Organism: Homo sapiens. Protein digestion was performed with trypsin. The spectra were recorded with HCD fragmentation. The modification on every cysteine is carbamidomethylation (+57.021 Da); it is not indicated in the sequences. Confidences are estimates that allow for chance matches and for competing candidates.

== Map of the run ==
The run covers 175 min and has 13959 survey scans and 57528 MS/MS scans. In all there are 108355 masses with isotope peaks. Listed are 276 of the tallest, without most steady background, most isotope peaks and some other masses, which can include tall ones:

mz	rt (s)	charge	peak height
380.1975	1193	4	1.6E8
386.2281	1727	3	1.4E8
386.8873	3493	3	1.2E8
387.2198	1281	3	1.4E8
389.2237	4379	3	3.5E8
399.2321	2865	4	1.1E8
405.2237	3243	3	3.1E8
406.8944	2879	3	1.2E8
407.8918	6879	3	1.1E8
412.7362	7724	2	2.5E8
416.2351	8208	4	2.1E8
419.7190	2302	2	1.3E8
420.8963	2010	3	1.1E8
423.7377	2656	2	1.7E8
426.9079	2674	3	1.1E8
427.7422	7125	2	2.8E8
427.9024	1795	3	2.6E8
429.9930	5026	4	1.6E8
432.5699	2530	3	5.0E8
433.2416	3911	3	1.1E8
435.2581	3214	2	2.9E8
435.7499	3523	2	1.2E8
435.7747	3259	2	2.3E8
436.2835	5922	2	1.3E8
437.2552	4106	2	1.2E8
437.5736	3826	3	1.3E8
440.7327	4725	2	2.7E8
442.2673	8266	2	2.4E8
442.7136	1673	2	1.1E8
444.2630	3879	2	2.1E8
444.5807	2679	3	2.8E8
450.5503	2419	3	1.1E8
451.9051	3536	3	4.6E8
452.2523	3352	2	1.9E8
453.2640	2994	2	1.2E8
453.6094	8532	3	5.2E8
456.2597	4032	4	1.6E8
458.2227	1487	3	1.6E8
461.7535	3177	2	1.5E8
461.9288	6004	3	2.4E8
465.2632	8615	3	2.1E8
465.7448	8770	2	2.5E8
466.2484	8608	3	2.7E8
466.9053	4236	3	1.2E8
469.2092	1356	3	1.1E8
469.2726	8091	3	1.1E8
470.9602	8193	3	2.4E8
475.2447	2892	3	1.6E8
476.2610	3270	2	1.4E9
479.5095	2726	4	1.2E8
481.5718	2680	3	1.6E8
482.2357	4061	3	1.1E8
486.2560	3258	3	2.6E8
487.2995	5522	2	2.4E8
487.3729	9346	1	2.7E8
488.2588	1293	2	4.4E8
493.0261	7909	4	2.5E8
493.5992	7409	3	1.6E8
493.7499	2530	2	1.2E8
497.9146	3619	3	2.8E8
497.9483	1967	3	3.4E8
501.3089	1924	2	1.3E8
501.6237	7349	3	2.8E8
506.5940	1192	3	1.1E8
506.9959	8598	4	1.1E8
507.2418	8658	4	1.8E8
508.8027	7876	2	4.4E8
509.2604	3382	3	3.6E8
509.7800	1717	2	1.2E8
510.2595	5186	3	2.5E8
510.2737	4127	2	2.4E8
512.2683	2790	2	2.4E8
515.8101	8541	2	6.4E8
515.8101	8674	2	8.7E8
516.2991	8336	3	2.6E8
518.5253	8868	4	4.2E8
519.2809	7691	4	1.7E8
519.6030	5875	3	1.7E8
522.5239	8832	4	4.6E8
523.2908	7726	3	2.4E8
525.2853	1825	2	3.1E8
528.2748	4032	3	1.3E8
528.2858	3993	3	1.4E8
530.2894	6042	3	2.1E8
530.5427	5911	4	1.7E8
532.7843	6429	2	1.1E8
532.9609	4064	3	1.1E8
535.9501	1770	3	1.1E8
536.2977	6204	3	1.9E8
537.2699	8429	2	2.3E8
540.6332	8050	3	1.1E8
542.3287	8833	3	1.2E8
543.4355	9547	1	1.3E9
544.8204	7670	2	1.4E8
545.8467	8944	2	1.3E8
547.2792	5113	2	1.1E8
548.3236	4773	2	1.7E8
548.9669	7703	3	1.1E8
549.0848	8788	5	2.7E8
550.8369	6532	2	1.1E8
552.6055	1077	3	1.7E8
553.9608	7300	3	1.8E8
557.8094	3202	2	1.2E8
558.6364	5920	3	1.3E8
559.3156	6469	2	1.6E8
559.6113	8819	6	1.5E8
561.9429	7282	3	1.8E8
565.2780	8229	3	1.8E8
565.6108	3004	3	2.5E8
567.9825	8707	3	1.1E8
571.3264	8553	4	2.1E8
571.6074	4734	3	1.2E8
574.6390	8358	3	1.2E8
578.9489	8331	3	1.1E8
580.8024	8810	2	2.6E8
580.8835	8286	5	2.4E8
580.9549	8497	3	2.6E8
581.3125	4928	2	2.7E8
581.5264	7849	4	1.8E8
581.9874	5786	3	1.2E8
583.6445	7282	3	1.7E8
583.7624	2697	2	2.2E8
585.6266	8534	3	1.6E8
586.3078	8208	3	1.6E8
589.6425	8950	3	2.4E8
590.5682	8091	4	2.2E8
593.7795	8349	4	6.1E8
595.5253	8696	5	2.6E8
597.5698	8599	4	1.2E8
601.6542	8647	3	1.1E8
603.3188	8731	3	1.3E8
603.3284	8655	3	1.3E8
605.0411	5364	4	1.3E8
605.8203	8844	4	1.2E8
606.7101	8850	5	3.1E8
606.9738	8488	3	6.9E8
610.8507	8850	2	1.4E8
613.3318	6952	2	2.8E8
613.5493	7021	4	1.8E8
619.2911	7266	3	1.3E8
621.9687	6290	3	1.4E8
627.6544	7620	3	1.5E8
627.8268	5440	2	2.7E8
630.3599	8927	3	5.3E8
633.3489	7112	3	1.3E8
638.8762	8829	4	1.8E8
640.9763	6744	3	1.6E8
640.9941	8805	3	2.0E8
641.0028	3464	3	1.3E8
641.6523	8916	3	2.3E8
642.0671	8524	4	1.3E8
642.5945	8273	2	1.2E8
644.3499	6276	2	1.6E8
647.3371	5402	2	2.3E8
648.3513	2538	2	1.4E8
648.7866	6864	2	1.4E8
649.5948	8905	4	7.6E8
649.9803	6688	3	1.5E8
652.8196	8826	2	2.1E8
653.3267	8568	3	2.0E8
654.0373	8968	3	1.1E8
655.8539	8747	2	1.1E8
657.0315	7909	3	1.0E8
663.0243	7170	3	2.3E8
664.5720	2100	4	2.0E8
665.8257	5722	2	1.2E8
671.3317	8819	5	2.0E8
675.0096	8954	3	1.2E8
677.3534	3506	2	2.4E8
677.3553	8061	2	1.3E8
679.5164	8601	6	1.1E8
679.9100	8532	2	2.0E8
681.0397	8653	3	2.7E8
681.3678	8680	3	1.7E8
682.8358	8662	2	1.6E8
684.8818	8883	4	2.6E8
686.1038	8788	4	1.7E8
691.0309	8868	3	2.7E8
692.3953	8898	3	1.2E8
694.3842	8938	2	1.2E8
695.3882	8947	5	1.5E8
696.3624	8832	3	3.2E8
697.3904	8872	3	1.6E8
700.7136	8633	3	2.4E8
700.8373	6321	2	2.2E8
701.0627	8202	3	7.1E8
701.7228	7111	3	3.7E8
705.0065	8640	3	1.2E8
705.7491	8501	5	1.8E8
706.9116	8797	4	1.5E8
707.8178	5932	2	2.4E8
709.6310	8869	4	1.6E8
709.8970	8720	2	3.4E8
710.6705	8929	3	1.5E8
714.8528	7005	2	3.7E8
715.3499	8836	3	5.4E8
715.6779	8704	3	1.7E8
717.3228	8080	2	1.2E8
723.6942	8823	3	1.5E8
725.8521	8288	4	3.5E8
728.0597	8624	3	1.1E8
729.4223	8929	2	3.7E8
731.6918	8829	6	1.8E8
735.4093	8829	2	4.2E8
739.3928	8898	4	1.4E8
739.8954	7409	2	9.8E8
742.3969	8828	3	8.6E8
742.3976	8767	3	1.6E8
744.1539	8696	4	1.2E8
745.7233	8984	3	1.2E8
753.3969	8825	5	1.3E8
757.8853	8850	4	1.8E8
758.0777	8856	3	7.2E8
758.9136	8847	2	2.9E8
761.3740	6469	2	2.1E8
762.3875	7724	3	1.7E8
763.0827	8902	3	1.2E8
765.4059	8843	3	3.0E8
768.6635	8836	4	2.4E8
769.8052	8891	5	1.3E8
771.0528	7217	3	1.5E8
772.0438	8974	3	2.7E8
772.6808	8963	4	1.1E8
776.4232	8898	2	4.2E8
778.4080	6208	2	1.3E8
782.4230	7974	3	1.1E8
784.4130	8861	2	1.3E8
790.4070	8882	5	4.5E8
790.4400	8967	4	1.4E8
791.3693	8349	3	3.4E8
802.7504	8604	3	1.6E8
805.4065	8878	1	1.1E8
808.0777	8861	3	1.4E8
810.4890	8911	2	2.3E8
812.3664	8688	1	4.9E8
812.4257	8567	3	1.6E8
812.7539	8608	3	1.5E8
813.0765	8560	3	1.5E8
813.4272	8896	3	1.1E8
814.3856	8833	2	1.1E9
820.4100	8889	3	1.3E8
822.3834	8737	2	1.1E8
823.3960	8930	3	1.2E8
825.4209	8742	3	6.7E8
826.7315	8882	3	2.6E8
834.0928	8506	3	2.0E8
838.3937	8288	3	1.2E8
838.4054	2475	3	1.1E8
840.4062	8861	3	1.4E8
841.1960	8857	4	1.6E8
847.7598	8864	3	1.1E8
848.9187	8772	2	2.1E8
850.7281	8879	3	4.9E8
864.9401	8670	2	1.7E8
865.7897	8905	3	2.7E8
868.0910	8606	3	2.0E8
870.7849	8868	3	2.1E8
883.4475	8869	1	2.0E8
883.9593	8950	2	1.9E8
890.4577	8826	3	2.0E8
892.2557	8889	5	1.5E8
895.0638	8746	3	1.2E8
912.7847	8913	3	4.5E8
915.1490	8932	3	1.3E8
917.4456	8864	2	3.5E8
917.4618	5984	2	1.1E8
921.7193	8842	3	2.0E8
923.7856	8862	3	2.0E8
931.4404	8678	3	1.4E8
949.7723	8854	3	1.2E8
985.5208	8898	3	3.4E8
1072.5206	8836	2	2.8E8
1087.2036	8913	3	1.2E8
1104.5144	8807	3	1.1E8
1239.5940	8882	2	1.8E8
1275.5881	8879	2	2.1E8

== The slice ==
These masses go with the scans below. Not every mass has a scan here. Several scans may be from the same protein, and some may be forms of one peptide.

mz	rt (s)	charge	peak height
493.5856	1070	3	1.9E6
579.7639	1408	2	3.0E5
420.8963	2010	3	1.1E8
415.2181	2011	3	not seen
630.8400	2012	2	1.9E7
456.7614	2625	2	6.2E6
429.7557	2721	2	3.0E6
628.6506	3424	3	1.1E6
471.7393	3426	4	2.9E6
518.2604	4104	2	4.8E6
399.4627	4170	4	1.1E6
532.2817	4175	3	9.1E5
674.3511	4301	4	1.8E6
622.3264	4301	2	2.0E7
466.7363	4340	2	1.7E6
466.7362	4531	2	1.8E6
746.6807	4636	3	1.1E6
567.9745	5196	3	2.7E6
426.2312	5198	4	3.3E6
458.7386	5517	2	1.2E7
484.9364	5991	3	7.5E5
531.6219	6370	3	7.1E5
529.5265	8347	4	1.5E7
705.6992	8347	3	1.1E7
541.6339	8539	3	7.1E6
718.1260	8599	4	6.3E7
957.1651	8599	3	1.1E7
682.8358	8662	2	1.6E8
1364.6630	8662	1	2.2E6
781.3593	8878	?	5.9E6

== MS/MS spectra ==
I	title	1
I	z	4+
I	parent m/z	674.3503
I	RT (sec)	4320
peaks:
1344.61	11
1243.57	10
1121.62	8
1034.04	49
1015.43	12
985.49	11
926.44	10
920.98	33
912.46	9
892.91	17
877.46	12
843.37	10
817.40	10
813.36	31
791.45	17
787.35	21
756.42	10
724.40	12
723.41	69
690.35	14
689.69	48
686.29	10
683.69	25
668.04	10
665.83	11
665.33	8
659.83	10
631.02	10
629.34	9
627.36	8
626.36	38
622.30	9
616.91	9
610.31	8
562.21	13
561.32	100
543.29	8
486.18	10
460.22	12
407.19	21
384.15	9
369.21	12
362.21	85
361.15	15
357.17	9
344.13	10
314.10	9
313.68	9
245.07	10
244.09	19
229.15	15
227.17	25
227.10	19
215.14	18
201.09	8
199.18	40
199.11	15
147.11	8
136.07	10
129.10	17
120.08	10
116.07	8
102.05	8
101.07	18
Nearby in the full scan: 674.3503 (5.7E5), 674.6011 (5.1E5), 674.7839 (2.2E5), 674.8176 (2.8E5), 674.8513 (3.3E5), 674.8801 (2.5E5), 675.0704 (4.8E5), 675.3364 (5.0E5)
Peptide: ILQDSAPESGDAPRPPPAATPPERPK, probability 90%
From: SH3 and multiple ankyrin repeat domains protein 3 (SHANK3, Q9BYB0)
Peak assignments: 147.11 is y_1, 626.36 is y_5, 313.68 is y_5^2, 723.41 is y_6, 362.21 is y_6^2, 629.34 is y_12^2, 791.45 is y_15^2, 877.46 is y_17^2, 920.98 is y_18^2, 985.49 is y_19^2, 1034.04 is y_20^2, 689.69 is y_20^3, 227.17 is b_2, 129.10 is y_1-H2O, 912.46 is y_18-NH3^2, 610.31 is b_6-H2O, 199.18 is a_2, 199.11 is internal-TP, 227.10 is internal-PE, 244.09 is internal-QD, 357.17 is internal-LQD, 486.18 is internal-PESGD, 101.07 is imm Q, 102.05 is imm E

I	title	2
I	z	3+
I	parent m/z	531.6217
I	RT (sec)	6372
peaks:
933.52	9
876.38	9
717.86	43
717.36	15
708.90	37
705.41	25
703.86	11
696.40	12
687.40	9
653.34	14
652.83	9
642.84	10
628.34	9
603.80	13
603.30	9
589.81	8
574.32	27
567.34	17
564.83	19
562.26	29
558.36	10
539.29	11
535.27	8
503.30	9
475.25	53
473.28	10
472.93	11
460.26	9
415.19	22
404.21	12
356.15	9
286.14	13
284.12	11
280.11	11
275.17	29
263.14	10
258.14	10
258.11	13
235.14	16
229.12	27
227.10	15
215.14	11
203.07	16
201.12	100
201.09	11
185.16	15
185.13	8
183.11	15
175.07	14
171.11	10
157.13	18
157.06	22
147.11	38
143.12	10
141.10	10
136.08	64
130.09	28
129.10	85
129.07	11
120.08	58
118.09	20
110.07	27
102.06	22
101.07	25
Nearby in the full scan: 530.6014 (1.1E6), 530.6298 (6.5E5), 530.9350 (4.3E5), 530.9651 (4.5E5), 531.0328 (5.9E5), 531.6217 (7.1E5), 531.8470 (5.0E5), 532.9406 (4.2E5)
Peptide: SDYVIDDKVAVLQK, probability 85%
From: SH3 and multiple ankyrin repeat domains protein 3 (SHANK3, Q9BYB0)
Peak assignments: 147.11 is y_1, 275.17 is y_2, 558.36 is y_5, 564.83 is y_10^2, 203.07 is b_2, 603.30 is b_11^2, 129.10 is y_1-H2O, 130.09 is y_1-NH3, 258.14 is y_2-NH3, 175.07 is a_2, 101.07 is imm Q, 136.08 is imm Y, 603.80 is b_11^2 13C

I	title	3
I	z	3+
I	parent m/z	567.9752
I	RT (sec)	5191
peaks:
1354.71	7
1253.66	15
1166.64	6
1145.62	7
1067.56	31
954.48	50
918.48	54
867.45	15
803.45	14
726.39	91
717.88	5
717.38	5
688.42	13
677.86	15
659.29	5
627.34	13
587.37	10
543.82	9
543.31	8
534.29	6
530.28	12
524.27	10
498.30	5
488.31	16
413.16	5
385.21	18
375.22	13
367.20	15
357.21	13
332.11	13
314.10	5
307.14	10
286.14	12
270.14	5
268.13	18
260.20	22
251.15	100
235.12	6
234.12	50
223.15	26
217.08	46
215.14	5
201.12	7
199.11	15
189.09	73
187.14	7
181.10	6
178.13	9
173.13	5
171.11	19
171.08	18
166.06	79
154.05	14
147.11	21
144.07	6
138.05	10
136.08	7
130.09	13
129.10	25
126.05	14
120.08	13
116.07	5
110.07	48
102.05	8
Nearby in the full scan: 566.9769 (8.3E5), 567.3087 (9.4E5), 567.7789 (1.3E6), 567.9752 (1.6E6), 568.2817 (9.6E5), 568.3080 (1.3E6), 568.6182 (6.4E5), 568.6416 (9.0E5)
Peptide: IHPTSVISGYRLACK, probability 99%
From: T-complex protein 1 subunit alpha (TCP1, P17987)
Peak assignments: 147.11 is y_1, 307.14 is y_2, 867.45 is y_7, 954.48 is y_8, 1067.56 is y_9, 534.29 is y_9^2, 1166.64 is y_10, 1253.66 is y_11, 627.34 is y_11^2, 1354.71 is y_12, 677.86 is y_12^2, 726.39 is y_13^2, 530.28 is y_14^3, 251.15 is b_2, 129.10 is y_1-H2O, 130.09 is y_1-NH3, 717.38 is y_13-H2O^2, 717.88 is y_13-NH3^2, 223.15 is a_2, 268.13 is internal-PTS-H2O, 286.14 is internal-PTS, 357.21 is internal-VISG, 385.21 is internal-PTSV, 498.30 is internal-PTSVI, 110.07 is imm H, 136.08 is imm Y

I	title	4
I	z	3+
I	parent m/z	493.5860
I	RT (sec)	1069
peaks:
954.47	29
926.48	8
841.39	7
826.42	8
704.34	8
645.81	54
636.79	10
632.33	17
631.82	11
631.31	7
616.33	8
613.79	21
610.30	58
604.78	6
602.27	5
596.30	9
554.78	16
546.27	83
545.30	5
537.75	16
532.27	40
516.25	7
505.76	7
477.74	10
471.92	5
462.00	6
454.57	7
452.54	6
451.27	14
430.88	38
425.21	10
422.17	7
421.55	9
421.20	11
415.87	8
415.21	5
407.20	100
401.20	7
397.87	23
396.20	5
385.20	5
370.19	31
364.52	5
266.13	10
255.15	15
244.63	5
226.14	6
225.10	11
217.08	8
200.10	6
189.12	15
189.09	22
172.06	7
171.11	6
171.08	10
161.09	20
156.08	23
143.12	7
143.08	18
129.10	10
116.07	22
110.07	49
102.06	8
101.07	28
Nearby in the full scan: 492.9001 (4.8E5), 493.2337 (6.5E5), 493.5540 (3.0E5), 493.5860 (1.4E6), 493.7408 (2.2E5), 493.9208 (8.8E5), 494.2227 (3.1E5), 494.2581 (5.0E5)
Peptide: RGSNTTSHLHQAVA, probability 99%
From: Cytochrome b-c1 complex subunit 2, mitochondrial (UQCRC2, P22695)
Peak assignments: 189.12 is y_2, 415.21 is b_4, 516.25 is b_5, 704.34 is b_7, 841.39 is b_8, 421.20 is b_8^2, 954.47 is b_9, 477.74 is b_9^2, 546.27 is b_10^2, 610.30 is b_11^2, 645.81 is b_12^2, 171.11 is y_2-H2O, 537.75 is b_10-NH3^2, 926.48 is a_9, 101.07 is imm Q, 110.07 is imm H

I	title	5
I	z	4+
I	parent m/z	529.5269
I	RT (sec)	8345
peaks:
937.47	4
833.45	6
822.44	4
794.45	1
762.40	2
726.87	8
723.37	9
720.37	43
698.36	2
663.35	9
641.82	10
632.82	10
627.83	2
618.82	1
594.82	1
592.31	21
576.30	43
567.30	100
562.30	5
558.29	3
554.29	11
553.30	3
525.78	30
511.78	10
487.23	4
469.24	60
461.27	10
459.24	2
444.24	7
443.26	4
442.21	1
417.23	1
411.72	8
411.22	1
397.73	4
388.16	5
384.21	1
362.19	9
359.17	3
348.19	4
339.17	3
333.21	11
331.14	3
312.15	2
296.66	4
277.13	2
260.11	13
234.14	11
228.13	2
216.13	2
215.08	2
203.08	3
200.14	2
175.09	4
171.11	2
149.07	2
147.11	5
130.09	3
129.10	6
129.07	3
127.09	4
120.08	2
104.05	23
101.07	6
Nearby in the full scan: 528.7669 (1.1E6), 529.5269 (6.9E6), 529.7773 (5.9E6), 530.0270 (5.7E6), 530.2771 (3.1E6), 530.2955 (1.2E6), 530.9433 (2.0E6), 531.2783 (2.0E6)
Peptide: AMIRGGHVDLTMLGAMQVSK, probability 99%
From: Succinyl-CoA:3-ketoacid coenzyme A transferase 1, mitochondrial (OXCT1, P55809)
Peak assignments: 147.11 is y_1, 234.14 is y_2, 333.21 is y_3, 461.27 is y_4, 592.31 is y_5, 296.66 is y_5^2, 663.35 is y_6, 720.37 is y_7, 833.45 is y_8, 417.23 is y_8^2, 203.08 is b_2, 723.37 is b_7, 362.19 is b_7^2, 822.44 is b_8, 411.72 is b_8^2, 937.47 is b_9, 469.24 is b_9^2, 525.78 is b_10^2, 576.30 is b_11^2, 641.82 is b_12^2, 698.36 is b_13^2, 726.87 is b_14^2, 762.40 is b_15^2, 129.10 is y_1-H2O, 130.09 is y_1-NH3, 216.13 is y_2-H2O, 443.26 is y_4-H2O, 444.24 is y_4-NH3, 567.30 is b_11-H2O^2, 632.82 is b_12-H2O^2, 175.09 is a_2, 794.45 is a_8, 129.07 is internal-GA, 171.11 is internal-LG, 200.14 is internal-QV-CO, 228.13 is internal-QV, 260.11 is internal-MQ, 331.14 is internal-AMQ, 359.17 is internal-MQV, 388.16 is internal-GAMQ, 101.07 is imm Q, 104.05 is imm M

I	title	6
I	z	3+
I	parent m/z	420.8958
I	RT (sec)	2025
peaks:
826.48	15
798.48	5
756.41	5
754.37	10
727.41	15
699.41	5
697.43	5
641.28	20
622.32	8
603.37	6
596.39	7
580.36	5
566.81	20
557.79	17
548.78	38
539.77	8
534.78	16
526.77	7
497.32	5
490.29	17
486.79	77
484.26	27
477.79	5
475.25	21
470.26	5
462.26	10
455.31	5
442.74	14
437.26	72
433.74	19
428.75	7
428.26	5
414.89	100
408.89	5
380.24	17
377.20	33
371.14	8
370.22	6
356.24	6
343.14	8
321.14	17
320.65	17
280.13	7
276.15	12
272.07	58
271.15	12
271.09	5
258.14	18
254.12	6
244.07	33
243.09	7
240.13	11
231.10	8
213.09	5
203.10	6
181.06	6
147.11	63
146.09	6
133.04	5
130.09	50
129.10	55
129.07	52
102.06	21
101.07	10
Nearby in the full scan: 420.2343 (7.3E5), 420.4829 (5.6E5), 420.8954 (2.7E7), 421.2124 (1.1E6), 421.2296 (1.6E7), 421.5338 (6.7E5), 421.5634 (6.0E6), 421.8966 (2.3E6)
Peptide: QCVNRIITEK, probability 99%
From: Succinyl-CoA:3-ketoacid coenzyme A transferase 1, mitochondrial (OXCT1, P55809)
Peak assignments: 147.11 is y_1, 276.15 is y_2, 377.20 is y_3, 490.29 is y_4, 603.37 is y_5, 380.24 is y_6^2, 437.26 is y_7^2, 486.79 is y_8^2, 566.81 is y_9^2, 442.74 is b_7^2, 557.79 is b_9^2, 129.10 is y_1-H2O, 130.09 is y_1-NH3, 258.14 is y_2-H2O, 428.26 is y_7-H2O^2, 428.75 is y_7-NH3^2, 477.79 is y_8-H2O^2, 271.09 is b_2-H2O, 272.07 is b_2-NH3, 371.14 is b_3-NH3, 641.28 is b_5-NH3, 320.65 is b_5-H2O^2, 321.14 is b_5-NH3^2, 754.37 is b_6-NH3, 433.74 is b_7-H2O^2, 484.26 is b_8-H2O^2, 548.78 is b_9-H2O^2, 101.07 is a_1, 414.89 is prec-H2O^3, 203.10 is internal-TE-CO, 213.09 is internal-TE-H2O, 231.10 is internal-TE, 271.15 is internal-NR, 370.22 is internal-VNR, 497.32 is internal-NRII, 102.06 is imm E, 133.04 is imm C(cam)

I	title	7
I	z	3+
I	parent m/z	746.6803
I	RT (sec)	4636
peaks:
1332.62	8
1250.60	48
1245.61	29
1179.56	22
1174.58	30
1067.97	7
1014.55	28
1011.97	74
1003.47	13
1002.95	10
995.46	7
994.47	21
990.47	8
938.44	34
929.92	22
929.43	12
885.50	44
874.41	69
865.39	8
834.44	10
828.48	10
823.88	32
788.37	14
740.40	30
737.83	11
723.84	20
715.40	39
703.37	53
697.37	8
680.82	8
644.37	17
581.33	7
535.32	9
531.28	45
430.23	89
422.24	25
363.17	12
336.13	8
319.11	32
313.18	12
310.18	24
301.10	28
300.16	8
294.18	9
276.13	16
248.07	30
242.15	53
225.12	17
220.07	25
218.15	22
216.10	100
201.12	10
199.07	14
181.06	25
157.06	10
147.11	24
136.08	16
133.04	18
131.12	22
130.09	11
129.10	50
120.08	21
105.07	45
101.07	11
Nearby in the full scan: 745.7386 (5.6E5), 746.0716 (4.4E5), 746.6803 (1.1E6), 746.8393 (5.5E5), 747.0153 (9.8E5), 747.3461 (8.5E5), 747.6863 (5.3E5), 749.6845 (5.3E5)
Peptide: SQFQTAESENRSYEGTLYK, probability 99%
From: Myotubularin-related protein 5 (SBF1, O95248)
Peak assignments: 147.11 is y_1, 310.18 is y_2, 581.33 is y_5, 723.84 is y_12^2, 788.37 is y_13^2, 823.88 is y_14^2, 874.41 is y_15^2, 938.44 is y_16^2, 1011.97 is y_17^2, 216.10 is b_2, 363.17 is b_3, 129.10 is y_1-H2O, 130.09 is y_1-NH3, 865.39 is y_15-H2O^2, 929.43 is y_16-H2O^2, 929.92 is y_16-NH3^2, 199.07 is b_2-NH3, 101.07 is imm Q, 120.08 is imm F, 136.08 is imm Y

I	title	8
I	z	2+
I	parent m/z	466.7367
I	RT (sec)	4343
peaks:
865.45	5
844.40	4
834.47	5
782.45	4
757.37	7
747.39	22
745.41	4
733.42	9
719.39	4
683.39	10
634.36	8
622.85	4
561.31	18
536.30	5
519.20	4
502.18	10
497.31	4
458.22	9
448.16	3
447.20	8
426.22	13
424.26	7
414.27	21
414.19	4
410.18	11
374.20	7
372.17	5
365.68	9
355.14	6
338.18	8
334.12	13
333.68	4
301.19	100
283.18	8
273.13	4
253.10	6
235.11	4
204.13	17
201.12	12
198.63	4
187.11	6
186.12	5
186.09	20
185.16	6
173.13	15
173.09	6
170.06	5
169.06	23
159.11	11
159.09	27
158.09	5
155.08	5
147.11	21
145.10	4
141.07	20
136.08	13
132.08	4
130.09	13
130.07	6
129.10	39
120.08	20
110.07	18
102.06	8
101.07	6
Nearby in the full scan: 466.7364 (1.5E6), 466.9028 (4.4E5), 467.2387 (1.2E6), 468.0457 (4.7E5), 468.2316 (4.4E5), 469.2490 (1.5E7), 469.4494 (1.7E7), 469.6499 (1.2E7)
Peptide: ANWM[Oxidation]IPGK, probability 99%
From: Succinyl-CoA:3-ketoacid coenzyme A transferase 1, mitochondrial (OXCT1, P55809) (or a close relative)
Peak assignments: 147.11 is y_1, 204.13 is y_2, 301.19 is y_3, 414.27 is y_4, 561.31 is y_5, 747.39 is y_6, 374.20 is y_6^2, 186.09 is b_2, 372.17 is b_3, 519.20 is b_4, 129.10 is y_1-H2O, 130.09 is y_1-NH3, 186.12 is y_2-H2O, 187.11 is y_2-NH3, 283.18 is y_3-H2O, 497.31 is y_5-CH4SO, 683.39 is y_6-CH4SO, 365.68 is y_6-NH3^2, 844.40 is y_7-NH3, 169.06 is b_2-NH3, 355.14 is b_3-NH3, 502.18 is b_4-NH3, 158.09 is a_2, 458.22 is prec-NH3^2, 155.08 is internal-PG, 334.12 is internal-WM[Oxidation], 447.20 is internal-WM[Oxidation]I, 448.16 is internal-NWM[Oxidation], 159.09 is imm W

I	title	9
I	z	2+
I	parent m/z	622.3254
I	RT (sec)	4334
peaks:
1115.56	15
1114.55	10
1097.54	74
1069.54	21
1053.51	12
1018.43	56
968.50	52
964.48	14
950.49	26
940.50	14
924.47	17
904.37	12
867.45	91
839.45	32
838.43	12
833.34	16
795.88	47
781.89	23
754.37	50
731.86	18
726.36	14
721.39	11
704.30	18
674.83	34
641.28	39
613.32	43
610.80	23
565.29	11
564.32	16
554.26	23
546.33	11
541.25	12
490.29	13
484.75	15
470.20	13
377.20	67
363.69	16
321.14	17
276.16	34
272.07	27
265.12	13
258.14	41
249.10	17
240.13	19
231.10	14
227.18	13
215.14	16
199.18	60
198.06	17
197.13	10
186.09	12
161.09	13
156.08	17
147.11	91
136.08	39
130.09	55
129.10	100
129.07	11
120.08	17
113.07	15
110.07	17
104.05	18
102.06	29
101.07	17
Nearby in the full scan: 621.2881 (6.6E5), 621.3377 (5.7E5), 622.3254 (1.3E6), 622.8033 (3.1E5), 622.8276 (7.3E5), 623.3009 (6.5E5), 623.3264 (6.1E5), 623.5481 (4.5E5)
Against scan 6, the neutral mass is about 17.03 Da lighter. The peaks in common include scan 6's y_1, y_2, y_3 and y_4.
Peptide: [Gln->pyro-Glu]-QCVNRIITEK, probability 98%
From: Succinyl-CoA:3-ketoacid coenzyme A transferase 1, mitochondrial (OXCT1, P55809)
Peak assignments: 147.11 is y_1, 276.16 is y_2, 377.20 is y_3, 490.29 is y_4, 272.07 is b_2, 641.28 is b_5, 321.14 is b_5^2, 754.37 is b_6, 867.45 is b_7, 968.50 is b_8, 484.75 is b_8^2, 1097.54 is b_9, 129.10 is y_1-H2O, 130.09 is y_1-NH3, 258.14 is y_2-H2O, 950.49 is b_8-H2O, 839.45 is a_7, 940.50 is a_8, 1069.54 is a_9, 613.32 is prec-H2O^2, 197.13 is internal-IT-H2O, 215.14 is internal-IT, 231.10 is internal-TE, 101.07 is imm Q, 102.06 is imm E
Likely also present: LINAEYACYK (2+), giving 227.18 is b_2, 470.20 is y_3, 541.25 is y_4, 704.30 is y_5, 833.34 is y_6, 1018.43 is y_8

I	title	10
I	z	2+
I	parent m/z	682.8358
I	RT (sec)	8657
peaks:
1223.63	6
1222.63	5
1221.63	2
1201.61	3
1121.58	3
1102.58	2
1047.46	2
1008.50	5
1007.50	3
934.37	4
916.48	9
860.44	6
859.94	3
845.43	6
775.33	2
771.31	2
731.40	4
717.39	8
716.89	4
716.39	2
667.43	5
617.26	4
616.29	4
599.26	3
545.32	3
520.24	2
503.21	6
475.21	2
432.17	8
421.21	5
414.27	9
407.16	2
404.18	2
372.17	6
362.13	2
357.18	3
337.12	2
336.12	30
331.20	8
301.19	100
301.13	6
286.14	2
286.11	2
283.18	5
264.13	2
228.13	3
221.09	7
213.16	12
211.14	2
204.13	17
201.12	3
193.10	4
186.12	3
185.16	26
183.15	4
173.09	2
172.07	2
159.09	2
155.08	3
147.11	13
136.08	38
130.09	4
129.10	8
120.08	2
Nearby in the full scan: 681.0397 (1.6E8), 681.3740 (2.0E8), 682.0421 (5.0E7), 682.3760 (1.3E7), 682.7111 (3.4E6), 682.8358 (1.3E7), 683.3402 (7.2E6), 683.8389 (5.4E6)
Against scan 8, the neutral mass is about 432.20 Da heavier. The peaks in common include scan 8's y_1, y_2, y_3 and y_4.
Peptide: YGDLANWMIPGK, probability 99%
From: Succinyl-CoA:3-ketoacid coenzyme A transferase 1, mitochondrial (OXCT1, P55809) (or a close relative)
Peak assignments: 147.11 is y_1, 204.13 is y_2, 301.19 is y_3, 414.27 is y_4, 731.40 is y_6, 845.43 is y_7, 1201.61 is y_11, 221.09 is b_2, 336.12 is b_3, 520.24 is b_5, 129.10 is y_1-H2O, 130.09 is y_1-NH3, 186.12 is y_2-H2O, 283.18 is y_3-H2O, 617.26 is b_6-NH3, 934.37 is b_8-NH3, 1047.46 is b_9-NH3, 193.10 is a_2, 155.08 is internal-PG, 183.15 is internal-IP-CO, 211.14 is internal-IP, 286.14 is internal-GDL, 301.13 is internal-NW, 357.18 is internal-GDLA, 372.17 is internal-ANW, 432.17 is internal-NWM, 503.21 is internal-ANWM, 136.08 is imm Y, 159.09 is imm W

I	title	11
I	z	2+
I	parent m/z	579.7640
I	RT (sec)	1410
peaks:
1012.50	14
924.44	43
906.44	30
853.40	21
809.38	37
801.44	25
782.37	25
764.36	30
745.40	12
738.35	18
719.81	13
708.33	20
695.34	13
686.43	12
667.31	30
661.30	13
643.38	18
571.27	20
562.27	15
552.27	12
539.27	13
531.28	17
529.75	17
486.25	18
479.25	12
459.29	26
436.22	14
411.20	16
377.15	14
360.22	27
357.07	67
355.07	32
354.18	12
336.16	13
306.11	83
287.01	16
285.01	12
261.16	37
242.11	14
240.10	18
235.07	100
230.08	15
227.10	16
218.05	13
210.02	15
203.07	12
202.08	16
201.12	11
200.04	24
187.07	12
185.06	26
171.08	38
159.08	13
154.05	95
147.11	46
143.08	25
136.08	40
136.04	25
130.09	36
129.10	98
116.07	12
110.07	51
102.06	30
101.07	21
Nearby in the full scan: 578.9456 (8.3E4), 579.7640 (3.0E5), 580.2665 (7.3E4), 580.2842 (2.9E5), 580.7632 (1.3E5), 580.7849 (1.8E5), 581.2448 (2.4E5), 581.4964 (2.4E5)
Peptide: SM[Oxidation]AASGNLGHTP, probability 99%
From: Cytochrome b-c1 complex subunit 2, mitochondrial (UQCRC2, P22695)
Peak assignments: 116.07 is y_1, 354.18 is y_3, 411.20 is y_4, 695.34 is y_7, 782.37 is y_8, 853.40 is y_9, 924.44 is y_10, 235.07 is b_2, 306.11 is b_3, 377.15 is b_4, 336.16 is y_3-H2O, 764.36 is y_8-H2O, 906.44 is y_10-H2O, 171.08 is b_2-CH4SO, 242.11 is b_3-CH4SO, 110.07 is imm H

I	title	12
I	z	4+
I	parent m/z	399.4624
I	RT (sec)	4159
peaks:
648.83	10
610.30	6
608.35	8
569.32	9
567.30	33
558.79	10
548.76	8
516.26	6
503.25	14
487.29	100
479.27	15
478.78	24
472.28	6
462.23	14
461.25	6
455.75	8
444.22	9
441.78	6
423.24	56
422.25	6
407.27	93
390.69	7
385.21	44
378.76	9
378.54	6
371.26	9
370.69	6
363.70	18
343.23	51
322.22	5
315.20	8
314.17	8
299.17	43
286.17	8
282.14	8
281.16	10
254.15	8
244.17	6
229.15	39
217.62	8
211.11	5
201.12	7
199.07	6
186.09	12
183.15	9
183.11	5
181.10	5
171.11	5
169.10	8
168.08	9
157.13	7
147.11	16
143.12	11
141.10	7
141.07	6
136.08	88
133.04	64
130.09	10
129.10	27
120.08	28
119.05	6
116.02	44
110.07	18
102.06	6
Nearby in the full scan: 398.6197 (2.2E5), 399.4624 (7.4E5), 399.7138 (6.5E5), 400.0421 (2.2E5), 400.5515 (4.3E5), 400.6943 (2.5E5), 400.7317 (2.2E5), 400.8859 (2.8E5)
Peptide: QGIYCCGLLRARK, probability 99%
From: PiggyBac transposable element-derived protein 5 (PGBD5, Q8N414)
Peak assignments: 147.11 is y_1, 322.22 is y_5^2, 378.76 is y_6^2, 407.27 is y_7^2, 487.29 is y_8^2, 567.30 is y_9^2, 378.54 is y_9^3, 648.83 is y_10^2, 186.09 is b_2, 299.17 is b_3, 462.23 is b_4, 129.10 is y_1-H2O, 130.09 is y_1-NH3, 478.78 is y_8-NH3^2, 558.79 is y_9-NH3^2, 168.08 is b_2-H2O, 281.16 is b_3-H2O, 282.14 is b_3-NH3, 444.22 is b_4-H2O, 143.12 is internal-GI-CO, 171.11 is internal-GI, 133.04 is imm C(cam), 136.08 is imm Y

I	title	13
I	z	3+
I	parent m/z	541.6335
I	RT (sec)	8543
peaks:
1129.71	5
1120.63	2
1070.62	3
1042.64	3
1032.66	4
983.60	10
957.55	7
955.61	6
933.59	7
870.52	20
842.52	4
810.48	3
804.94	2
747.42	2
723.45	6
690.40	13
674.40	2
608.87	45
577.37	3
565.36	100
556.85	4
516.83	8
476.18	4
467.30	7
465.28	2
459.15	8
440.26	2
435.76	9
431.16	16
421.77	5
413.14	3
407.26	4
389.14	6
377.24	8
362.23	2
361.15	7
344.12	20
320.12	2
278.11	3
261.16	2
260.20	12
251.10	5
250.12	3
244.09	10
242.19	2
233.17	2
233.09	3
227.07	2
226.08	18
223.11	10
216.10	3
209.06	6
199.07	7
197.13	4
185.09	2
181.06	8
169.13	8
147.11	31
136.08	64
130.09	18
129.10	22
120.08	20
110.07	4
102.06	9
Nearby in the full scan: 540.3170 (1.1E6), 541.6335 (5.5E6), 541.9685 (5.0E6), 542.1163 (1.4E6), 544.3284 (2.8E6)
Peptide: ENYSPVSRIGLFIK, probability 99%
From: Cytochrome b-c1 complex subunit 2, mitochondrial (UQCRC2, P22695)
Peak assignments: 147.11 is y_1, 260.20 is y_2, 407.26 is y_3, 577.37 is y_5, 933.59 is y_8, 467.30 is y_8^2, 1032.66 is y_9, 516.83 is y_9^2, 1129.71 is y_10, 565.36 is y_10^2, 608.87 is y_11^2, 690.40 is y_12^2, 747.42 is y_13^2, 244.09 is b_2, 129.10 is y_1-H2O, 130.09 is y_1-NH3, 242.19 is y_2-H2O, 556.85 is y_10-NH3^2, 226.08 is b_2-H2O, 227.07 is b_2-NH3, 389.14 is b_3-H2O, 476.18 is b_4-H2O, 102.06 is a_1, 216.10 is a_2, 169.13 is internal-PV-CO, 185.09 is internal-SP, 197.13 is internal-PV, 223.11 is internal-YS-CO, 233.09 is internal-YS-H2O, 233.17 is internal-LF-CO, 250.12 is internal-NY-CO, 251.10 is internal-YS, 261.16 is internal-LF, 278.11 is internal-NY, 440.26 is internal-PVSR, 120.08 is imm F, 136.08 is imm Y

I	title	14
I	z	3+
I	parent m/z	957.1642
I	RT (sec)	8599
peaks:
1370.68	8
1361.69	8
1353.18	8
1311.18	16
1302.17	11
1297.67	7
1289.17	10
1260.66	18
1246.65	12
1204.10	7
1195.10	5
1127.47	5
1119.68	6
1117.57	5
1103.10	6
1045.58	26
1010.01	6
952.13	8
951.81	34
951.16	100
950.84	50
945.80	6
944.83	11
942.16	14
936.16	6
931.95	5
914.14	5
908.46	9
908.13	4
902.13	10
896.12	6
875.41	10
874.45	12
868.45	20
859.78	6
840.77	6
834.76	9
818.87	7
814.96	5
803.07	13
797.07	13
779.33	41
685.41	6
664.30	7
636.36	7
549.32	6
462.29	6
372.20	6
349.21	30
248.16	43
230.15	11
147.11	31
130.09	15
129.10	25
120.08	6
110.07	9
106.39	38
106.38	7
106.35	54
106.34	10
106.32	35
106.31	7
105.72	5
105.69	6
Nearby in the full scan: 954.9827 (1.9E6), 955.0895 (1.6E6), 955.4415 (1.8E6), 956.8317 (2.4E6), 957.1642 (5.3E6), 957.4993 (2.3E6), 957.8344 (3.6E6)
Peptide: AGSRYEDFSNLGTTHLLRLTSSLTTK with an M+1 precursor, probability 99%
From: Cytochrome b-c1 complex subunit 2, mitochondrial (UQCRC2, P22695)
Peak assignments: 147.11 is y_1, 248.16 is y_2, 349.21 is y_3, 462.29 is y_4, 549.32 is y_5, 636.36 is y_6, 1119.68 is y_10, 685.41 is y_12^2, 814.96 is y_15^2, 1045.58 is y_19^2, 1103.10 is y_20^2, 914.14 is y_24^3, 372.20 is b_4, 664.30 is b_6, 779.33 is b_7, 1127.47 is b_10, 818.87 is b_15^2, 875.41 is b_16^2, 931.95 is b_17^2, 1010.01 is b_18^2, 1204.10 is b_22^2, 1260.66 is b_23^2, 1311.18 is b_24^2, 1361.69 is b_25^2, 129.10 is y_1-H2O, 130.09 is y_1-NH3, 230.15 is y_2-H2O, 1195.10 is b_22-H2O^2, 1302.17 is b_24-H2O^2, 1353.18 is b_25-NH3^2, 950.84 is prec-H2O^3, 951.16 is prec-NH3^3, 110.07 is imm H, 120.08 is imm F

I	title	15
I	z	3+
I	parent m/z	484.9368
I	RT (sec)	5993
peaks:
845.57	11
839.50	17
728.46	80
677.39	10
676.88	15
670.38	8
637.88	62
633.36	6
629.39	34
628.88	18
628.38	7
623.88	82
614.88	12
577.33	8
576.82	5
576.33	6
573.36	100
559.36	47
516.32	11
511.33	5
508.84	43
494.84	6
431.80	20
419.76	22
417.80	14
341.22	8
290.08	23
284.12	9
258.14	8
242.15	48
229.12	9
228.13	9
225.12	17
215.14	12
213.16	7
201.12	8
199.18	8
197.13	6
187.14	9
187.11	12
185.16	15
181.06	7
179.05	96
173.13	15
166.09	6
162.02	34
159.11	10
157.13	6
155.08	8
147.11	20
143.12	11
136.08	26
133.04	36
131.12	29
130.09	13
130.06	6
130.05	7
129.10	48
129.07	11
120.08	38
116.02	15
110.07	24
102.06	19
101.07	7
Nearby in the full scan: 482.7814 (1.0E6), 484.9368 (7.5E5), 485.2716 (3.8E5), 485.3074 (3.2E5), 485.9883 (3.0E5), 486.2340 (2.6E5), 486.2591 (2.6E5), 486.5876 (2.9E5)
Peptide: LLRPRLLPGEEC, probability 80%
From: Myotubularin-related protein 5 (SBF1, O95248), if the peptide is right
Peak assignments: 179.05 is y_1, 431.80 is b_7^2, 508.84 is b_9^2, 573.36 is b_10^2, 637.88 is b_11^2, 290.08 is y_2-H2O, 845.57 is b_7-NH3, 628.88 is b_11-H2O^2, 199.18 is a_2, 284.12 is internal-PGE, 102.06 is imm E, 133.04 is imm C(cam)

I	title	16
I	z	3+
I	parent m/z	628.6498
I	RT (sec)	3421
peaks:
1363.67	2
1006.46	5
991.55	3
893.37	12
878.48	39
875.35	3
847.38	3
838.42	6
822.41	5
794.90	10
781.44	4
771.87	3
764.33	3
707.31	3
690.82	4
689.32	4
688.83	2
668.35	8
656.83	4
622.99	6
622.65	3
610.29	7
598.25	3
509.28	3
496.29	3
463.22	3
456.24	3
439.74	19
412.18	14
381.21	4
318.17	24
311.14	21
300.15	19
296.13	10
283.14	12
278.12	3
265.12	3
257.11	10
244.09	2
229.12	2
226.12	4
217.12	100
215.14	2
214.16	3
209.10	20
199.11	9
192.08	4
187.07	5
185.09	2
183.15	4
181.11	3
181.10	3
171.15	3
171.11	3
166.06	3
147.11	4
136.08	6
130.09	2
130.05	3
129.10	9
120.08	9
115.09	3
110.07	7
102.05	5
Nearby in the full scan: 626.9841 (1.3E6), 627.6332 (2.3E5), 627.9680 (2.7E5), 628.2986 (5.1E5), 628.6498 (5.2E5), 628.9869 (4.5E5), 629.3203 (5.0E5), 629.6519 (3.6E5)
Peptide: AHSPQGEGEIPLHRGEAV, probability 99%
From: SH3 and multiple ankyrin repeat domains protein 3 (SHANK3, Q9BYB0)
Peak assignments: 318.17 is y_3, 668.35 is y_6, 781.44 is y_7, 878.48 is y_8, 439.74 is y_8^2, 496.29 is y_9^2, 794.90 is y_15^2, 838.42 is y_16^2, 209.10 is b_2, 296.13 is b_3, 707.31 is b_7, 764.33 is b_8, 893.37 is b_9, 1006.46 is b_10, 171.11 is y_2-H2O, 300.15 is y_3-H2O, 278.12 is b_3-H2O, 181.11 is a_2, 622.65 is prec-H2O^3, 185.09 is internal-SP, 187.07 is internal-GE, 226.12 is internal-PQ, 244.09 is internal-GEG, 412.18 is internal-PQGE, 598.25 is internal-PQGEGE, 102.05 is imm E, 110.07 is imm H

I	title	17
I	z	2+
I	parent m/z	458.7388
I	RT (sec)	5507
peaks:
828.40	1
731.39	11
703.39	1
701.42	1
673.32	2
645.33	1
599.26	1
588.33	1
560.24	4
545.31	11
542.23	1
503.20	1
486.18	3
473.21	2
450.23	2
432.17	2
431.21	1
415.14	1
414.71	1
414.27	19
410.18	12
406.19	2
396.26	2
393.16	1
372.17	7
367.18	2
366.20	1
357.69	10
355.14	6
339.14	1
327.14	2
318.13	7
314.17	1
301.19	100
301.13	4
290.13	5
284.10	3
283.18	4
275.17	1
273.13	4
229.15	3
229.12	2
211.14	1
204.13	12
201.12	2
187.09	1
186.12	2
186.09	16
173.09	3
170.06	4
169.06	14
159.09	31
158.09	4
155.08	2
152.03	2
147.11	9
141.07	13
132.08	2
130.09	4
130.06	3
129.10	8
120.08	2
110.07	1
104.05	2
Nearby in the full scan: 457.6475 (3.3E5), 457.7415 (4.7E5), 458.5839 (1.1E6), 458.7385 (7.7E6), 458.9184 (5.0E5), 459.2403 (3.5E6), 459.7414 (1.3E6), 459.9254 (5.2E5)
Compared with scan 8, the neutral mass is about 16.00 Da lighter. The peaks in common include that scan's b_2, b_3, y_1, y_2, y_3 and y_4. Moved by the same mass, divided by the ion's charge: that scan's b_4 to 503.20, y_5 to 545.31, y_6 to 731.39, y_6^2 to 366.20.
Peptide: ANWMIPGK, probability 99%
From: Succinyl-CoA:3-ketoacid coenzyme A transferase 1, mitochondrial (OXCT1, P55809) (or a close relative)
Peak assignments: 147.11 is y_1, 204.13 is y_2, 301.19 is y_3, 414.27 is y_4, 545.31 is y_5, 731.39 is y_6, 366.20 is y_6^2, 186.09 is b_2, 372.17 is b_3, 503.20 is b_4, 129.10 is y_1-H2O, 130.09 is y_1-NH3, 186.12 is y_2-H2O, 283.18 is y_3-H2O, 396.26 is y_4-H2O, 357.69 is y_6-NH3^2, 414.71 is y_7-NH3^2, 169.06 is b_2-NH3, 355.14 is b_3-NH3, 486.18 is b_4-NH3, 599.26 is b_5-NH3, 158.09 is a_2, 450.23 is prec-NH3^2, 155.08 is internal-PG, 211.14 is internal-IP, 273.13 is internal-NW-CO, 290.13 is internal-WM-CO, 301.13 is internal-NW, 318.13 is internal-WM, 431.21 is internal-WMI, 432.17 is internal-NWM, 104.05 is imm M, 159.09 is imm W

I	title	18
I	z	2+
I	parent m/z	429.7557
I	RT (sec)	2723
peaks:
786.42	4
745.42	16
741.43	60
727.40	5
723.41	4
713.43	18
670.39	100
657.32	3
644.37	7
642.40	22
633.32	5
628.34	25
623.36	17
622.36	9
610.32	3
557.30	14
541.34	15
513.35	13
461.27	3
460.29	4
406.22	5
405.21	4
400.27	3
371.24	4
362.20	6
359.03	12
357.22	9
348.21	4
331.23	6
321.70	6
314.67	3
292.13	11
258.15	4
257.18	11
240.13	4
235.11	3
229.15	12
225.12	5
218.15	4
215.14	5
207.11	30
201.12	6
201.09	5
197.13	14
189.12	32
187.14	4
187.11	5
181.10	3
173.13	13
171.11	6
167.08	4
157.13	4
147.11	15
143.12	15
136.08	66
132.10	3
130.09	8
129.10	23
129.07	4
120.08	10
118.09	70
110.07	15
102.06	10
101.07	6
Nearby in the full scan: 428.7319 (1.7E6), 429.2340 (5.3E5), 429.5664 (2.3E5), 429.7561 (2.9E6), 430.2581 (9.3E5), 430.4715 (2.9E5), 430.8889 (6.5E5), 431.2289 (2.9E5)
Peptide: ITRGIEAV, probability 99%
From: Cytochrome b-c1 complex subunit 2, mitochondrial (UQCRC2, P22695)
Peak assignments: 118.09 is y_1, 189.12 is y_2, 644.37 is y_6, 745.42 is y_7, 215.14 is b_2, 371.24 is b_3, 541.34 is b_5, 670.39 is b_6, 741.43 is b_7, 171.11 is y_2-H2O, 727.40 is y_7-H2O, 197.13 is b_2-H2O, 723.41 is b_7-H2O, 187.14 is a_2, 513.35 is a_5, 642.40 is a_6, 713.43 is a_7, 201.09 is internal-EA, 102.06 is imm E

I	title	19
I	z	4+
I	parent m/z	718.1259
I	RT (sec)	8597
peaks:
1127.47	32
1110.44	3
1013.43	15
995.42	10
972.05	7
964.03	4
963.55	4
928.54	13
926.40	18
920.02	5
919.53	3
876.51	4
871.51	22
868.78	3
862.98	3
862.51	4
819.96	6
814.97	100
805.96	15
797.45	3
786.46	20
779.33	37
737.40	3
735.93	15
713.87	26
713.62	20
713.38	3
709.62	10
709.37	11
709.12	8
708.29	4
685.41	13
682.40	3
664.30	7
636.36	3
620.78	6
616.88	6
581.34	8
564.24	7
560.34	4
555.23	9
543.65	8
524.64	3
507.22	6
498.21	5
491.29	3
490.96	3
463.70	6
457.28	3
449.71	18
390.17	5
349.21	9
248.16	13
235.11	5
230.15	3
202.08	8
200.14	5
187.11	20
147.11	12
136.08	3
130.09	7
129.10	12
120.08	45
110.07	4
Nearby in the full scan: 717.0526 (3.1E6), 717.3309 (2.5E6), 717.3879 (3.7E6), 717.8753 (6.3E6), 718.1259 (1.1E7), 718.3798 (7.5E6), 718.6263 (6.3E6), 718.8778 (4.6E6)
Peptide: AGSRYEDFSNLGTTHLLRLTSSLTTK with an M+1 precursor, probability 99%
From: Cytochrome b-c1 complex subunit 2, mitochondrial (UQCRC2, P22695)
Peak assignments: 147.11 is y_1, 248.16 is y_2, 349.21 is y_3, 737.40 is y_7, 560.34 is y_10^2, 616.88 is y_11^2, 685.41 is y_12^2, 457.28 is y_12^3, 735.93 is y_13^2, 490.96 is y_13^3, 786.46 is y_14^2, 524.64 is y_14^3, 814.97 is y_15^2, 543.65 is y_15^3, 871.51 is y_16^2, 581.34 is y_16^3, 928.54 is y_17^2, 972.05 is y_18^2, 664.30 is b_6, 779.33 is b_7, 390.17 is b_7^2, 926.40 is b_8, 463.70 is b_8^2, 1013.43 is b_9, 507.22 is b_9^2, 1127.47 is b_10, 564.24 is b_10^2, 620.78 is b_11^2, 129.10 is y_1-H2O, 130.09 is y_1-NH3, 230.15 is y_2-H2O, 805.96 is y_15-H2O^2, 862.51 is y_16-H2O^2, 919.53 is y_17-H2O^2, 920.02 is y_17-NH3^2, 995.42 is b_9-H2O, 498.21 is b_9-H2O^2, 1110.44 is b_10-NH3, 555.23 is b_10-H2O^2, 713.38 is prec-H2O^4, 713.62 is prec-NH3^4, 202.08 is internal-SN, 235.11 is internal-FS, 110.07 is imm H, 120.08 is imm F, 136.08 is imm Y, 491.29 is y_13^3 13C, 713.87 is prec-NH3^4 13C

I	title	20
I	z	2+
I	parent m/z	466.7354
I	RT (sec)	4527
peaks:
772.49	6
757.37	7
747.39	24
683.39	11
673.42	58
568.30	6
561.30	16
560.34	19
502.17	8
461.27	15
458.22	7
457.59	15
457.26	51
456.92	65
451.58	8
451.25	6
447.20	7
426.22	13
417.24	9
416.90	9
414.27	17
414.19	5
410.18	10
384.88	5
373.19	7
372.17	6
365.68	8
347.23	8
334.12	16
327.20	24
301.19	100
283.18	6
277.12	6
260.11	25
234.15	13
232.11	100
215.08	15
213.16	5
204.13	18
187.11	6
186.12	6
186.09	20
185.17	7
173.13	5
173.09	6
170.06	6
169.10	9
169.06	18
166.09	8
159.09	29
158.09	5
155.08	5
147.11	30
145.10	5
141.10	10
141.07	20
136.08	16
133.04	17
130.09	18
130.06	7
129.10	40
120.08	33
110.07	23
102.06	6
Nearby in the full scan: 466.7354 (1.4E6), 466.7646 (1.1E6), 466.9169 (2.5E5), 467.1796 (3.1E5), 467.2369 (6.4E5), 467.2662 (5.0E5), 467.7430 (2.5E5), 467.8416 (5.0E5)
The same precursor as scan 8, but 3 min later. The peaks in common include scan 8's b_2, b_3, y_1, y_2, y_3, y_4, y_5 and y_6.
Peptide: ANWM[Oxidation]IPGK, probability 99%
From: Succinyl-CoA:3-ketoacid coenzyme A transferase 1, mitochondrial (OXCT1, P55809) (or a close relative)
Peak assignments: 147.11 is y_1, 204.13 is y_2, 301.19 is y_3, 414.27 is y_4, 561.30 is y_5, 747.39 is y_6, 186.09 is b_2, 372.17 is b_3, 129.10 is y_1-H2O, 130.09 is y_1-NH3, 186.12 is y_2-H2O, 187.11 is y_2-NH3, 283.18 is y_3-H2O, 683.39 is y_6-CH4SO, 365.68 is y_6-NH3^2, 169.06 is b_2-NH3, 502.17 is b_4-NH3, 158.09 is a_2, 447.20 is internal-WM[Oxidation]I, 159.09 is imm W

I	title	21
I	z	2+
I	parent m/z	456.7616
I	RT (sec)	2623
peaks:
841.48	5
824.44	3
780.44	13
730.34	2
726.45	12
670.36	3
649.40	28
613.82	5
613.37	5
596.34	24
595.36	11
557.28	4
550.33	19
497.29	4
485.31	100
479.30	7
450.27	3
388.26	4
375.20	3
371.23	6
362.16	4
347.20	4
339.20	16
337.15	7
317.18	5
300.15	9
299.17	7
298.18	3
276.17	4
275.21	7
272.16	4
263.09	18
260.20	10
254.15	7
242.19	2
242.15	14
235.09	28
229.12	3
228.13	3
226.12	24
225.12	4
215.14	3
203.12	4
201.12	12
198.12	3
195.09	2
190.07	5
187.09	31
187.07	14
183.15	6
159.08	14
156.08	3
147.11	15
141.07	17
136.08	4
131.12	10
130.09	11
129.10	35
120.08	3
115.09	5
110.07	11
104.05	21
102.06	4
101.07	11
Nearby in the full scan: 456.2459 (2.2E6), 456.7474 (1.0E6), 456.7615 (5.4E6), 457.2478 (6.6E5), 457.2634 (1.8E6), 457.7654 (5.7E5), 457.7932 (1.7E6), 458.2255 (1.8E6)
Peptide: ADLQPQLK, probability 99%
From: Cytochrome b-c1 complex subunit 2, mitochondrial (UQCRC2, P22695)
Peak assignments: 147.11 is y_1, 260.20 is y_2, 388.26 is y_3, 485.31 is y_4, 613.37 is y_5, 726.45 is y_6, 841.48 is y_7, 187.07 is b_2, 300.15 is b_3, 129.10 is y_1-H2O, 130.09 is y_1-NH3, 242.19 is y_2-H2O, 371.23 is y_3-NH3, 596.34 is y_5-NH3, 159.08 is a_2, 272.16 is a_3, 339.20 is internal-LQP, 101.07 is imm Q

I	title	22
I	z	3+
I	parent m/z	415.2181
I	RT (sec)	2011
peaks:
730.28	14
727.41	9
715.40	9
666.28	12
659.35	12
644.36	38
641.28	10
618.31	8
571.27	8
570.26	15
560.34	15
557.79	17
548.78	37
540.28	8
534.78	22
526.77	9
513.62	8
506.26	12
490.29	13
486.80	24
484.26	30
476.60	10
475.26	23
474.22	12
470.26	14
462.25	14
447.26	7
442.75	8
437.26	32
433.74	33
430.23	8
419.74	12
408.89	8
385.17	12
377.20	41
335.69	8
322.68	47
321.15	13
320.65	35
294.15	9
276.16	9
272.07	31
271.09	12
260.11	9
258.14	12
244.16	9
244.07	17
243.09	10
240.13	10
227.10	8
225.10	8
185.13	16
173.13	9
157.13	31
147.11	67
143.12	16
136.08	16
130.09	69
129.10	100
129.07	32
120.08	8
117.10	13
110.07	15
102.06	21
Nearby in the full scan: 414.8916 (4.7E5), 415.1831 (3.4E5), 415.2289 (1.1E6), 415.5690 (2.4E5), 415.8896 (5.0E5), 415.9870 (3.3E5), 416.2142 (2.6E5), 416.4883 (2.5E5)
Same neutral mass as scan 9, in a different charge state, but 39 min earlier. Recurring here: that scan's b_2, b_5, y_1, y_2, y_3 and y_4.
Peptide: [Gln->pyro-Glu]-QCVNRIITEK, probability 99%
From: Succinyl-CoA:3-ketoacid coenzyme A transferase 1, mitochondrial (OXCT1, P55809)
Peak assignments: 147.11 is y_1, 276.16 is y_2, 377.20 is y_3, 490.29 is y_4, 437.26 is y_7^2, 486.80 is y_8^2, 272.07 is b_2, 641.28 is b_5, 129.10 is y_1-H2O, 130.09 is y_1-NH3, 258.14 is y_2-H2O, 244.07 is a_2, 102.06 is imm E

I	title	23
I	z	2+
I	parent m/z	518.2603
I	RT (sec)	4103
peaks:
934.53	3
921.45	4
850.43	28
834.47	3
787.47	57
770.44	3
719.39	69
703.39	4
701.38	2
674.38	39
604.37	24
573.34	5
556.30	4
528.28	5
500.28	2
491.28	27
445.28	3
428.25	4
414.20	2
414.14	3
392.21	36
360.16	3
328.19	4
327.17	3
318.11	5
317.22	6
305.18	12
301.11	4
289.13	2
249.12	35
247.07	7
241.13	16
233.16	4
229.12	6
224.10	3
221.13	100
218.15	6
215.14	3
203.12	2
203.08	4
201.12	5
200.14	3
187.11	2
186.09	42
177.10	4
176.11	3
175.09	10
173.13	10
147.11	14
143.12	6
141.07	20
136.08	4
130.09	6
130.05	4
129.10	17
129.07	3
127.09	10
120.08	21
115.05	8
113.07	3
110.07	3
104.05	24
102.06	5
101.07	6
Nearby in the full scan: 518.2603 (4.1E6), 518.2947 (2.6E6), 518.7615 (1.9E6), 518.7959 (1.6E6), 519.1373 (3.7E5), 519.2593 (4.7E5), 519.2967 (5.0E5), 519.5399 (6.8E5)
Peptide: GGAMDLVSSAK, probability 99%
From: Succinyl-CoA:3-ketoacid coenzyme A transferase 1, mitochondrial (OXCT1, P55809)
Peak assignments: 147.11 is y_1, 218.15 is y_2, 305.18 is y_3, 392.21 is y_4, 491.28 is y_5, 604.37 is y_6, 719.39 is y_7, 850.43 is y_8, 115.05 is b_2, 186.09 is b_3, 129.10 is y_1-H2O, 130.09 is y_1-NH3, 200.14 is y_2-H2O, 201.12 is y_2-NH3, 701.38 is y_7-H2O, 414.14 is b_5-H2O, 318.11 is internal-AMD, 328.19 is internal-DLV, 360.16 is internal-MDL, 104.05 is imm M

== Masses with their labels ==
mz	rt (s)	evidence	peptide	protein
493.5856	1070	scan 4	RGSNTTSHLHQAVA	UQCRC2
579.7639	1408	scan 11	SM[Oxidation]AASGNLGHTP	UQCRC2
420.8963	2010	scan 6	QCVNRIITEK	OXCT1
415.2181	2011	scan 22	[Gln->pyro-Glu]-QCVNRIITEK	OXCT1
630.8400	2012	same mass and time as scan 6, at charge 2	QCVNRIITEK	OXCT1
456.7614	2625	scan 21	ADLQPQLK	UQCRC2
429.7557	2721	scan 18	ITRGIEAV	UQCRC2
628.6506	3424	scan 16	AHSPQGEGEIPLHRGEAV	SHANK3
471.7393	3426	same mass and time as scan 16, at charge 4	AHSPQGEGEIPLHRGEAV	SHANK3
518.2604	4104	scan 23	GGAMDLVSSAK	OXCT1
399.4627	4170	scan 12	QGIYCCGLLRARK	PGBD5
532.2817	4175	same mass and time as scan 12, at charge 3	QGIYCCGLLRARK	PGBD5
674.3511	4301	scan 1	ILQDSAPESGDAPRPPPAATPPERPK	SHANK3
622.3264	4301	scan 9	[Gln->pyro-Glu]-QCVNRIITEK	OXCT1
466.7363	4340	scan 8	ANWM[Oxidation]IPGK	OXCT1 (or a close relative)
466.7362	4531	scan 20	ANWM[Oxidation]IPGK	OXCT1 (or a close relative)
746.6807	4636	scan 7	SQFQTAESENRSYEGTLYK	SBF1
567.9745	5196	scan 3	IHPTSVISGYRLACK	TCP1
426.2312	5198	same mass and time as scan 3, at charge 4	IHPTSVISGYRLACK	TCP1
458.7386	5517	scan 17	ANWMIPGK	OXCT1 (or a close relative)
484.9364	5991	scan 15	LLRPRLLPGEEC (uncertain)	SBF1, if the peptide is right
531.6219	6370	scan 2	SDYVIDDKVAVLQK	SHANK3
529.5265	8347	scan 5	AMIRGGHVDLTMLGAMQVSK	OXCT1
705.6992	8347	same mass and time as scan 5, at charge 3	AMIRGGHVDLTMLGAMQVSK	OXCT1
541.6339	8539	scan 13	ENYSPVSRIGLFIK	UQCRC2
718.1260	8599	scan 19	AGSRYEDFSNLGTTHLLRLTSSLTTK with an M+1 precursor	UQCRC2
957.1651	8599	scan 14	AGSRYEDFSNLGTTHLLRLTSSLTTK with an M+1 precursor	UQCRC2
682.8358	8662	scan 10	YGDLANWMIPGK	OXCT1 (or a close relative)
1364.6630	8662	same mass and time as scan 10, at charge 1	YGDLANWMIPGK	OXCT1 (or a close relative)
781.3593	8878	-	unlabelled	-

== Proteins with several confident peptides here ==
- Scans 1, 2 and 16: 3 peptides of SH3 and multiple ankyrin repeat domains protein 3 (SHANK3, Q9BYB0). These scans cover residues 556-573, 638-651 and 969-994 of its 1806 residues.
- Scans 4, 11, 13, 14, 18, 19 and 21: 6 peptides of Cytochrome b-c1 complex subunit 2, mitochondrial (UQCRC2, P22695). These scans cover residues 53-92, 99-106, 152-159, 301-314 and 437-448 of its 453 residues.
- Scans 5, 6, 8, 9, 10, 17, 20, 22 and 23: 5 peptides of Succinyl-CoA:3-ketoacid coenzyme A transferase 1, mitochondrial (OXCT1, P55809). These scans cover residues 387-418, 424-434 and 464-473 of its 520 residues. 2 of the peptides could also come from a close relative.